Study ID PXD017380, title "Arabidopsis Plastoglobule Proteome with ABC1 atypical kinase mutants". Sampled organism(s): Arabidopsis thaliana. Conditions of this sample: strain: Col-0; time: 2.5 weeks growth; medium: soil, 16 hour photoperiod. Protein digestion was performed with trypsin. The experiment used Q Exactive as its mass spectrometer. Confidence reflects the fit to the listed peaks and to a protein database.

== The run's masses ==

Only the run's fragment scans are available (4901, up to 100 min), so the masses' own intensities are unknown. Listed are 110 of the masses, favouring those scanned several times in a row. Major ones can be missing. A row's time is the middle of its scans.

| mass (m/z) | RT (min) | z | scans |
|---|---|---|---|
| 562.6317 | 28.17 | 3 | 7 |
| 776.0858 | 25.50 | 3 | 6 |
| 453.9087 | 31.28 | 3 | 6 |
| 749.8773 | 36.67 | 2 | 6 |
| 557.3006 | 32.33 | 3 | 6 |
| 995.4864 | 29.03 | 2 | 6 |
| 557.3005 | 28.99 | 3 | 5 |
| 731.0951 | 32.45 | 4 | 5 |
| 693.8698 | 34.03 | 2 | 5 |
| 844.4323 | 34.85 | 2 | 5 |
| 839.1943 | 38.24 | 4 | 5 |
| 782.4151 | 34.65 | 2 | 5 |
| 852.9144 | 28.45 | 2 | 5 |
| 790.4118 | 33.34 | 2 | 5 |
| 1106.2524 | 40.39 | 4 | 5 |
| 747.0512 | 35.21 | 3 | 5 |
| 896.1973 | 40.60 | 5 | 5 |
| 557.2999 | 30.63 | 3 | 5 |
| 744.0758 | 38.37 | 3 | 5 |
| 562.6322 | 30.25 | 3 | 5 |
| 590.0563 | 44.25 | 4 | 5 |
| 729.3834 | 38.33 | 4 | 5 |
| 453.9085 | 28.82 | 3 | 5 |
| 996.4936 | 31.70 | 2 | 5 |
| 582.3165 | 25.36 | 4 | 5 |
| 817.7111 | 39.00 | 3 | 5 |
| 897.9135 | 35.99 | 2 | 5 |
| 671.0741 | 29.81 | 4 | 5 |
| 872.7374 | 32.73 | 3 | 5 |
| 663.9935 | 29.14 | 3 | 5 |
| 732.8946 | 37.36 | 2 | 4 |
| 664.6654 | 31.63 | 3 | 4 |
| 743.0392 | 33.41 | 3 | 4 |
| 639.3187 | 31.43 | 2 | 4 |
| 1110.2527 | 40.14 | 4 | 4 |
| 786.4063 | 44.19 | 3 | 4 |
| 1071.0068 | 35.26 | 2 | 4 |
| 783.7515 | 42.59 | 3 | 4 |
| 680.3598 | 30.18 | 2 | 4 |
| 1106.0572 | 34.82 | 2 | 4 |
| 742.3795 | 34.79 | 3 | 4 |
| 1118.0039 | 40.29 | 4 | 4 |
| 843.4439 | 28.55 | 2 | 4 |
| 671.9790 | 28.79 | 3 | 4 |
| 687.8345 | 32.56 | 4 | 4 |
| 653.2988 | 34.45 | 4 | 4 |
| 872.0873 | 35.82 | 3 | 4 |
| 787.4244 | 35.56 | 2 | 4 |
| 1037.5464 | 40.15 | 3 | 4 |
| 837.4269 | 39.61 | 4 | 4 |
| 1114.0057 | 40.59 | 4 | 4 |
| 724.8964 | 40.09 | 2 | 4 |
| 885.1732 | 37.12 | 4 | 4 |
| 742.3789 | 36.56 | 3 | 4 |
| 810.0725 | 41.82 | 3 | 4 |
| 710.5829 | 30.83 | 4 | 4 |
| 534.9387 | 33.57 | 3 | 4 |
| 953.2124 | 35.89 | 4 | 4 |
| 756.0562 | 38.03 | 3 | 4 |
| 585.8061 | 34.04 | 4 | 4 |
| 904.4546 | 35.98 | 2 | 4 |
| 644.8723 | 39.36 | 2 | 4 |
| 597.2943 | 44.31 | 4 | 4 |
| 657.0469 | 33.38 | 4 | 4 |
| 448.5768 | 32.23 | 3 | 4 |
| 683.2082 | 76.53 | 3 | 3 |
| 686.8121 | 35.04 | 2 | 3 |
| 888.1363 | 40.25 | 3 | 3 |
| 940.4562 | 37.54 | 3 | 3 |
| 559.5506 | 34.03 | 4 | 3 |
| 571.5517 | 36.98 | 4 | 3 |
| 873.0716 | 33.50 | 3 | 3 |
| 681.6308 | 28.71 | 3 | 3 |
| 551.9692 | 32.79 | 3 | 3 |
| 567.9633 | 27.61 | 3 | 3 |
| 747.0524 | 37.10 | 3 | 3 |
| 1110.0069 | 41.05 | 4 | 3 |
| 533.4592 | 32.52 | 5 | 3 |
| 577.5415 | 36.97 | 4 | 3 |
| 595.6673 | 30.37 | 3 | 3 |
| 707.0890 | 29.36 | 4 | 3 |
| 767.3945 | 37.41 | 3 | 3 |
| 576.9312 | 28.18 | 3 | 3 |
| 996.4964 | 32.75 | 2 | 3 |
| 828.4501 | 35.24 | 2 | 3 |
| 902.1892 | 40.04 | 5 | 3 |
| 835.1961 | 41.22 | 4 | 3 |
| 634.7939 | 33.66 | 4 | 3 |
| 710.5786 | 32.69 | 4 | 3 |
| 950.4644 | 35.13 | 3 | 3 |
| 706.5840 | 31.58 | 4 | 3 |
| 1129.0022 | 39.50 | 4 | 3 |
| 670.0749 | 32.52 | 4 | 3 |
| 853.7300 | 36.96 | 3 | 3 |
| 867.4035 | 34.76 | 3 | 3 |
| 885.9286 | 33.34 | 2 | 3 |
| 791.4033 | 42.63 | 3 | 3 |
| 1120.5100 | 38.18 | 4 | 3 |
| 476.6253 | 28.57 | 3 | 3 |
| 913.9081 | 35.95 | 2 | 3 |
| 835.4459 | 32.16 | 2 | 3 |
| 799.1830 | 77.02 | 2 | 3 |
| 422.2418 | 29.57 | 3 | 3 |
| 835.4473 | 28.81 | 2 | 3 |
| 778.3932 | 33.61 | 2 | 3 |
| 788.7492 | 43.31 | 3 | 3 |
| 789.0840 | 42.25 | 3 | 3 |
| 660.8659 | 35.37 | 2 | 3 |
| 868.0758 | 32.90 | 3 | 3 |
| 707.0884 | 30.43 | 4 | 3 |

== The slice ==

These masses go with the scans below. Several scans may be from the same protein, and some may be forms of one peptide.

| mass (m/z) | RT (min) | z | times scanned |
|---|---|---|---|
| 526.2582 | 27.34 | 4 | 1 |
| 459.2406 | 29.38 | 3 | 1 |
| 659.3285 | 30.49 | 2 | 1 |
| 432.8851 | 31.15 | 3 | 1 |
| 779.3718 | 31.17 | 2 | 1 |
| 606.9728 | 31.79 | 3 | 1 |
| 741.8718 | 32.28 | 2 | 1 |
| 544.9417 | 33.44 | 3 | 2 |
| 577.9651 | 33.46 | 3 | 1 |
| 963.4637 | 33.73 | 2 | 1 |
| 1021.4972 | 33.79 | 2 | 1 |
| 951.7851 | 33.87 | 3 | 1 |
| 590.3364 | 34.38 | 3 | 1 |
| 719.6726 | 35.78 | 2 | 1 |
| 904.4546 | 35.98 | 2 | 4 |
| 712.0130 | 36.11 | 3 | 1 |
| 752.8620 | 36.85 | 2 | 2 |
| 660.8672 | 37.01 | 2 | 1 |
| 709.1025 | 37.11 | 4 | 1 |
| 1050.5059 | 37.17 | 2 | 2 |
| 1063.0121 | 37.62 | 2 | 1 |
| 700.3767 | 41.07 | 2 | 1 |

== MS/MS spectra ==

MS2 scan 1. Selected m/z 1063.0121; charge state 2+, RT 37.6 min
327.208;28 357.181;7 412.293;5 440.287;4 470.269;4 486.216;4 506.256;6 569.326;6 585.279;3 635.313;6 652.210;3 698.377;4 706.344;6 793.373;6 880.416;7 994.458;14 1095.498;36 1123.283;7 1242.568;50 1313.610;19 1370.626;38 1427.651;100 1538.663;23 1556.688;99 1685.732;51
Interpretation: VLNLEEGGAFTNSSAEDMLK
Estimated probability: 99%
Competing matches: none found
Matched peaks:
b(3): 327.208
a(4): 412.293
b(4): 440.287
NLEE internal: 486.216
y(4): 506.256
b(5): 569.326
y(5): 635.313
b(6): 698.377
y(6): 706.344
y(7): 793.373
y(8): 880.416
y(9): 994.458
y(10): 1095.498
y(11): 1242.568
y(12): 1313.610
y(13): 1370.626
y(14): 1427.651
y(15)-H2O: 1538.663
y(15): 1556.688
y(16): 1685.732

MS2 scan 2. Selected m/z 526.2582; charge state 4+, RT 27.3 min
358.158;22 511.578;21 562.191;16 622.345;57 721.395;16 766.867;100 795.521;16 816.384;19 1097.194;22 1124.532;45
Interpretation: unassigned

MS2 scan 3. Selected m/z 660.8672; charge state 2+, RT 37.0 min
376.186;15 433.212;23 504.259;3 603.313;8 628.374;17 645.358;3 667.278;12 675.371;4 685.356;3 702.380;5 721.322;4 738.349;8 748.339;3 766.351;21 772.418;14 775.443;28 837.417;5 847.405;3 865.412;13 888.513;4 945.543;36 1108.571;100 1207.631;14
Interpretation: IVM(diox)GLFGEVVPK
Estimated probability: 90%
Competing matches: none found
Matched peaks:
b(3): 376.186
b(4): 433.212
y(6): 628.374
y(7): 775.443
y(8): 888.513
y(9): 945.543
y(10): 1108.571
y(11): 1207.631

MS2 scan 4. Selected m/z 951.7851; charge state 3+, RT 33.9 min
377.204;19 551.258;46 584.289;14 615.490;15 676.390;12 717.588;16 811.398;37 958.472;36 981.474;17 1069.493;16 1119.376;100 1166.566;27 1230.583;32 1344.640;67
Interpretation: HTGPGILSM(ox)ANAGANTNGSQFFIC(pam)TEK
Estimated probability: 25%
Competing matches: HTGP(ox)GILSMANAGANTNGSQFFIC(pam)TEK (prob. 10%); something else (prob. 65%)
The peaks do not settle the modification site.
Matched peaks (best match):
y(3): 377.204
y(4): 551.258
b(7): 676.390
y(6): 811.398
y(7): 958.472
b(10): 981.474
y(8)-NH3: 1069.493
b(12): 1166.566
y(10): 1230.583
y(11): 1344.640

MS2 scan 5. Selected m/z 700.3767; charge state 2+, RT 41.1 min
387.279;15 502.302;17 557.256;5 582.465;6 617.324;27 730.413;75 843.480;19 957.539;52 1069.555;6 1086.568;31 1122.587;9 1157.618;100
Interpretation: LEAENILDDLVR
Estimated probability: 99%
Competing matches: none found
Matched peaks:
y(4): 502.302
b(5): 557.256
y(5): 617.324
y(6): 730.413
y(7): 843.480
y(8): 957.539
y(9)-NH3: 1069.555
y(9): 1086.568
y(10): 1157.618

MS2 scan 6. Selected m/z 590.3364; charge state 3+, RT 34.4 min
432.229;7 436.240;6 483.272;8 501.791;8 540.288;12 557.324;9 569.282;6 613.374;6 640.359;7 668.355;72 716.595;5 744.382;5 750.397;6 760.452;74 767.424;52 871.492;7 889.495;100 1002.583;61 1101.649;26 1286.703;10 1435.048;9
Interpretation: HVVFGQVIEGMK(cam)LVR
Estimated probability: 35%
Competing matches: something else (prob. 65%)
Matched peaks:
VFGQ internal: 432.229
y(7)-H2O++: 436.240
b(4): 483.272
y(8)++: 501.791
b(5): 540.288
a(6): 640.359
b(6): 668.355
b(7)-NH3: 750.397
y(6): 760.452
b(7): 767.424
y(7)-H2O: 871.492
y(7): 889.495
y(8): 1002.583
y(9): 1101.649

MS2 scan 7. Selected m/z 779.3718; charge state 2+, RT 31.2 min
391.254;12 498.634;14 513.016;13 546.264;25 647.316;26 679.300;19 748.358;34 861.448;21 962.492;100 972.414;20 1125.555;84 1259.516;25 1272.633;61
Interpretation: NGNFYTLTTGANER
Estimated probability: 99%
Competing matches: none found
Matched peaks:
y(5): 546.264
y(6): 647.316
y(7): 748.358
y(8): 861.448
y(9): 962.492
y(10): 1125.555
y(11): 1272.633

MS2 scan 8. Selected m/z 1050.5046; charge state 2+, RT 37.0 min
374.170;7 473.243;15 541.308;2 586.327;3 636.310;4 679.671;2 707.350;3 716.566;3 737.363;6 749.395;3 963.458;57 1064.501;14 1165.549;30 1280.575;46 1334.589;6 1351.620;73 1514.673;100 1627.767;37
Interpretation: IVMELYADTTPETAENFR
Estimated probability: 99%
Competing matches: none found
Matched peaks:
b(4): 473.243
b(5): 586.327
y(5): 636.310
y(6): 737.363
b(6): 749.395
y(8): 963.458
y(9): 1064.501
y(10): 1165.549
y(11): 1280.575
y(12)-NH3: 1334.589
y(12): 1351.620
y(13): 1514.673
y(14): 1627.767

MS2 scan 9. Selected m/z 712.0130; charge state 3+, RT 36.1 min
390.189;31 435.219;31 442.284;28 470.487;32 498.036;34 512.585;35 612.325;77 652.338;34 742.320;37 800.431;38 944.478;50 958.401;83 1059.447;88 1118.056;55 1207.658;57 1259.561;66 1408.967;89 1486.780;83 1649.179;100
Interpretation: QALQSAYLSLTSESDYTEK
Estimated probability: 60%
Competing matches: something else (prob. 40%)
Matched peaks:
y(6): 742.320
b(9)-H2O: 944.478
y(8): 958.401
y(9): 1059.447
y(11): 1259.561

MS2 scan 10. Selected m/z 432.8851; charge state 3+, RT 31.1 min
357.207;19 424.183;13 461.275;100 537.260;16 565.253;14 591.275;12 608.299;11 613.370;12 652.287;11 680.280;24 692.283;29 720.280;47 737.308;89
Interpretation: ALQDIDGVSNLK with an aluminium ion in place of three protons (+23.958 Da); the site is not settled
Estimated probability: 40%
Competing matches: something else (prob. 60%)
Matched peaks:
y(3)-NH3: 357.207
y(4): 461.275
a(5): 537.260
b(5): 565.253
a(6): 652.287
b(6): 680.280
b(7)-NH3: 720.280
b(7): 737.308

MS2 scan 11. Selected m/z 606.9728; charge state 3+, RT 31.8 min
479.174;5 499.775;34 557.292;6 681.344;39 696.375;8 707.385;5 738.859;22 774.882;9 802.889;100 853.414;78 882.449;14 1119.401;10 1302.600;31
Interpretation: ITGADFTDVPLRDDQR
Estimated probability: 90%
Competing matches: none found
Matched peaks:
y(8)++: 499.775
y(9)++: 557.292
y(11)++: 681.344
y(12)++: 738.859
y(14)++: 802.889
y(15)++: 853.414
y(7)-NH3: 882.449

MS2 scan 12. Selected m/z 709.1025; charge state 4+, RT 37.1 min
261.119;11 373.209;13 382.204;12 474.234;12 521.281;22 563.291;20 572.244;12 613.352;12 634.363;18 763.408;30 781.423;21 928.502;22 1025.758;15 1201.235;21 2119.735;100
Interpretation: HTGPGILSMANAGPNTNGSQFFIC(pam)TVK
Estimated probability: 40%
Competing matches: something else (prob. 60%)
Matched peaks:
b(8)-H2O++: 373.209
b(8)++: 382.204
b(10)-H2O++: 474.234
y(4): 521.281
b(6): 563.291
y(5): 634.363
b(8): 763.408
y(6): 781.423
y(7): 928.502

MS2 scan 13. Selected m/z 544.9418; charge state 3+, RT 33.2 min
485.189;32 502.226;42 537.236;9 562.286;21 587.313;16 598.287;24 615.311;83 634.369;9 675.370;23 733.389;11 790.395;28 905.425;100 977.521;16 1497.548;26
Interpretation: KSDGNILDDLNEATK
Estimated probability: 90%
Competing matches: none found
Matched peaks:
b(5): 502.226
y(5): 562.286
a(6): 587.313
b(6)-NH3: 598.287
b(6): 615.311
y(6): 675.370
y(7): 790.395
y(8): 905.425

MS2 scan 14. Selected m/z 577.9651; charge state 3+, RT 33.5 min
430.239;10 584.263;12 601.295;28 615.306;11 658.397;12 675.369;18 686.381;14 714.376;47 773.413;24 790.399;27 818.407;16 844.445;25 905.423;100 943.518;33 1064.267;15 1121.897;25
Against scan 13, this peptide measures about 99.07 Da heavier. Shared peaks include that scan's y(6), y(7) and y(8). Shifted by that mass: that scan's b(5) to 601.295 (b(6) here), b(6) to 714.376 (b(7) here).
Interpretation: VKSDGNILDDLNEATK
Estimated probability: 90%
Competing matches: none found
Matched peaks:
b(6)-NH3: 584.263
b(6): 601.295
y(6): 675.369
a(7): 686.381
b(7): 714.376
y(7): 790.399
y(8): 905.423

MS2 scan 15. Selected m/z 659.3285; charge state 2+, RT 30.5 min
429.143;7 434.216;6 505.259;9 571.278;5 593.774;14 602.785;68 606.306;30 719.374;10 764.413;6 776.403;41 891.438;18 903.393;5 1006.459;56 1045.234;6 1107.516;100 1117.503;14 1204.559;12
Interpretation: LPTDDGLTAQMR
Estimated probability: 99%
Competing matches: none found
Matched peaks:
y(3): 434.216
y(4): 505.259
y(11)-H2O++: 593.774
y(11)++: 602.785
y(5): 606.306
y(6): 719.374
y(7): 776.403
y(8): 891.438
y(9): 1006.459
y(10): 1107.516
y(11): 1204.559

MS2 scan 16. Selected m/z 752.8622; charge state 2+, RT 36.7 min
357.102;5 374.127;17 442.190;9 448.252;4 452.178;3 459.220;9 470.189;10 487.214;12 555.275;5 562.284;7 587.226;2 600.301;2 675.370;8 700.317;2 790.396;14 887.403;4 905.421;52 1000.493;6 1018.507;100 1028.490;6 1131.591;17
Relative to scan 13, the neutral mass is about 128.09 Da lighter. Shared peaks include scan 13's y(5), y(6), y(7) and y(8). Shifted by that mass: scan 13's b(5) to 374.127 (b(4) here), b(6) to 487.214 (b(5) here).
Interpretation: SDGNILDDLNEATK
Estimated probability: 90%
Competing matches: none found
Matched peaks:
b(4)-NH3: 357.102
b(4): 374.127
a(5): 459.220
b(5)-NH3: 470.189
b(5): 487.214
y(5): 562.284
b(6): 600.301
y(6): 675.370
y(7): 790.396
y(8): 905.421
y(9)-H2O: 1000.493
y(9): 1018.507
y(10): 1131.591

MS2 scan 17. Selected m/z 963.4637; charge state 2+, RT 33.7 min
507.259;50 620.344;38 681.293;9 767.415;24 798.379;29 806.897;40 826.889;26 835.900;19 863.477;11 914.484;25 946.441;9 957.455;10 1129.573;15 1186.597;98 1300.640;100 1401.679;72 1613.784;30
Interpretation: ANAGPNTNGSQFFIC(cam)TVK
Estimated probability: 99%
Competing matches: none found
Matched peaks:
y(4): 507.259
y(5): 620.344
y(6): 767.415
y(14)-NH3++: 798.379
y(14)++: 806.897
y(15)-NH3++: 826.889
y(7): 914.484
y(9): 1129.573
y(10): 1186.597
y(11): 1300.640
y(12): 1401.679

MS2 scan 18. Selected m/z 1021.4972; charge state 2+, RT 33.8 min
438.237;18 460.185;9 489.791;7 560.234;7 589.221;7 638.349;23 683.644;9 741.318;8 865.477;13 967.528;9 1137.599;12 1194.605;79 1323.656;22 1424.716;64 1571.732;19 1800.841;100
Interpretation: IQGGDFTEGNGTGGISIYGAK
Estimated probability: 90%
Competing matches: none found
Matched peaks:
y(4): 438.237
y(6): 638.349
y(9): 865.477
y(12): 1137.599
y(13): 1194.605
y(14): 1323.656
y(15): 1424.716
y(19): 1800.841

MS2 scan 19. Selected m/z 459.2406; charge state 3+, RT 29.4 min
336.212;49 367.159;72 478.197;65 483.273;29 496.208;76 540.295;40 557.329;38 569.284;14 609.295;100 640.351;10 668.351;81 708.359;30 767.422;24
Interpretation: HVVFGQVIEGM(diox)K
Estimated probability: 90%
Competing matches: none found
Matched peaks:
y(4)-H2O: 478.197
b(4): 483.273
y(4): 496.208
b(5): 540.295
y(5): 609.295
b(6): 668.351
y(6): 708.359
b(7): 767.422

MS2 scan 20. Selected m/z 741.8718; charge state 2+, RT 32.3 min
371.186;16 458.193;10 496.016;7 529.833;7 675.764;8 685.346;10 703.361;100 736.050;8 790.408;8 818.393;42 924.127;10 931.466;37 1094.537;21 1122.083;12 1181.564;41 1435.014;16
Interpretation: STLSYLDPSTGDVK
Estimated probability: 90%
Competing matches: none found
Matched peaks:
b(4)-H2O: 371.186
y(7)-H2O: 685.346
y(7): 703.361
y(8): 818.393
y(9): 931.466
y(10): 1094.537
y(11): 1181.564

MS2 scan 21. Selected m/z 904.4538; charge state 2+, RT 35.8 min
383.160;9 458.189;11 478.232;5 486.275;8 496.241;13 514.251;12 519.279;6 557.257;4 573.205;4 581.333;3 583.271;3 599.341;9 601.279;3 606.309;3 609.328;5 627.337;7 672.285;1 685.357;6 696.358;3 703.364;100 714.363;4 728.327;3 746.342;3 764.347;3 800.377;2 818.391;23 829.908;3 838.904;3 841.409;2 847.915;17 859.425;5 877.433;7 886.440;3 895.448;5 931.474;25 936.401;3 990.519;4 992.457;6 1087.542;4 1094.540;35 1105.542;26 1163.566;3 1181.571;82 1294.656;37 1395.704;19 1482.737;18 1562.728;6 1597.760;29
Relative to scan 20, this peptide measures about 325.16 Da heavier. Recurring here: that scan's y(7), y(8), y(9), y(10) and y(11).
Interpretation: LPDSTLSYLDPSTGDVK
Estimated probability: 99%
Competing matches: none found
Matched peaks:
PSTGD internal: 458.189
b(5)-H2O: 496.241
b(5): 514.251
y(5): 519.279
PSTGDV internal: 557.257
a(6): 599.341
y(6): 606.309
b(6)-H2O: 609.328
b(6): 627.337
y(7)-H2O: 685.357
b(7)-H2O: 696.358
y(7): 703.364
b(7): 714.363
y(8)-H2O: 800.377
y(8): 818.391
y(16)-H2O++: 838.904
y(16)++: 847.915
b(8)-H2O: 859.425
b(8): 877.433
p-H2O++: 895.448
y(9): 931.474
b(9): 990.519
b(10)-H2O: 1087.542
y(10): 1094.540
b(10): 1105.542
y(11)-H2O: 1163.566
y(11): 1181.571
y(12): 1294.656
y(13): 1395.704
y(14): 1482.737
b(15): 1562.728
y(15): 1597.760

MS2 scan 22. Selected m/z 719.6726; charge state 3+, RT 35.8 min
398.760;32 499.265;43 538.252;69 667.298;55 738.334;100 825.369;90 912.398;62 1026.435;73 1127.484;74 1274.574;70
Interpretation: VLNLEEGGAFTNSSAEDM(diox)LK
Estimated probability: 40%
Competing matches: something else (prob. 60%)
Matched peaks:
y(4): 538.252
y(5): 667.298
y(6): 738.334
y(7): 825.369
y(8): 912.398
y(9): 1026.435
y(10): 1127.484
y(11): 1274.574

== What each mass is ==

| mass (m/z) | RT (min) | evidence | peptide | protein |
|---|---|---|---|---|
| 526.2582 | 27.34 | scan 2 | unlabelled | - |
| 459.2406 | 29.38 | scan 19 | HVVFGQVIEGM(diox)K | CYP20-3 |
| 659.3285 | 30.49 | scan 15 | LPTDDGLTAQMR | ELF5A-2 |
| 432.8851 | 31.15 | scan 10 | ALQDIDGVSNLK, carrying an aluminium ion in place of three protons (+23.958 Da) at an undetermined site (only a guess) | hypothetical protein (A0A384L8F9), if the peptide is right |
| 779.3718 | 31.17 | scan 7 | NGNFYTLTTGANER | PPL1 |
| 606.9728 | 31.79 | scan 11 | ITGADFTDVPLRDDQR | At2g44920 |
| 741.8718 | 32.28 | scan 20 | STLSYLDPSTGDVK | PRXIIE |
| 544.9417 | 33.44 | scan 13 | KSDGNILDDLNEATK | COR15B |
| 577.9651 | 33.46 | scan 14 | VKSDGNILDDLNEATK | COR15B |
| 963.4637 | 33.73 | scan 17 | ANAGPNTNGSQFFIC(cam)TVK | CYP20-3 |
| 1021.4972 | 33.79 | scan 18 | IQGGDFTEGNGTGGISIYGAK | CYP20-3 |
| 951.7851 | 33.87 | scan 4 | HTGPGILSM(ox)ANAGANTNGSQFFIC(pam)TEK (only a guess) | CYP19-1, if the peptide is right |
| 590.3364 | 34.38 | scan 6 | HVVFGQVIEGMK(cam)LVR (only a guess) | CYP20-3, if the peptide is right |
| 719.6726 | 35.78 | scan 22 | VLNLEEGGAFTNSSAEDM(diox)LK (only a guess) | PRXIIE, if the peptide is right |
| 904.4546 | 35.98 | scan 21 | LPDSTLSYLDPSTGDVK | PRXIIE |
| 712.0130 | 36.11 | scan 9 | QALQSAYLSLTSESDYTEK (uncertain) | Plasma membrane fusion protein (F4K329), if the peptide is right |
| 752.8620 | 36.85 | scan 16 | SDGNILDDLNEATK | COR15B |
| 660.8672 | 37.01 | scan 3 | IVM(diox)GLFGEVVPK | CYP20-3 |
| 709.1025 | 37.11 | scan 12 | HTGPGILSMANAGPNTNGSQFFIC(pam)TVK (only a guess) | CYP20-3, if the peptide is right |
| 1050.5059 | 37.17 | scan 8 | IVMELYADTTPETAENFR | CYP19-1 |
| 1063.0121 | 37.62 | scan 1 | VLNLEEGGAFTNSSAEDMLK | PRXIIE |
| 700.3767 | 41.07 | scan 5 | LEAENILDDLVR | Plasma membrane fusion protein (F4K329) |

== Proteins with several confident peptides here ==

- Scans 1, 20 and 21: 3 peptides of Peroxiredoxin-2E, chloroplastic (PRXIIE, Q949U7). These scans cover residues 79-95 and 213-232 of its 234 residues. Scan 22 may belong here too.
- Scans 3, 17, 18 and 19: 4 peptides of Peptidyl-prolyl cis-trans isomerase CYP20-3, chloroplastic (CYP20-3, P34791). These scans cover residues 111-122, 153-173, 192-209 and 217-228 of its 260 residues. Scans 6 and 12 may belong here too.
- Scans 13, 14 and 16: 3 peptides of Protein COLD-REGULATED 15B, chloroplastic (COR15B, Q9SIN5). These scans cover residues 52-67 of its 141 residues.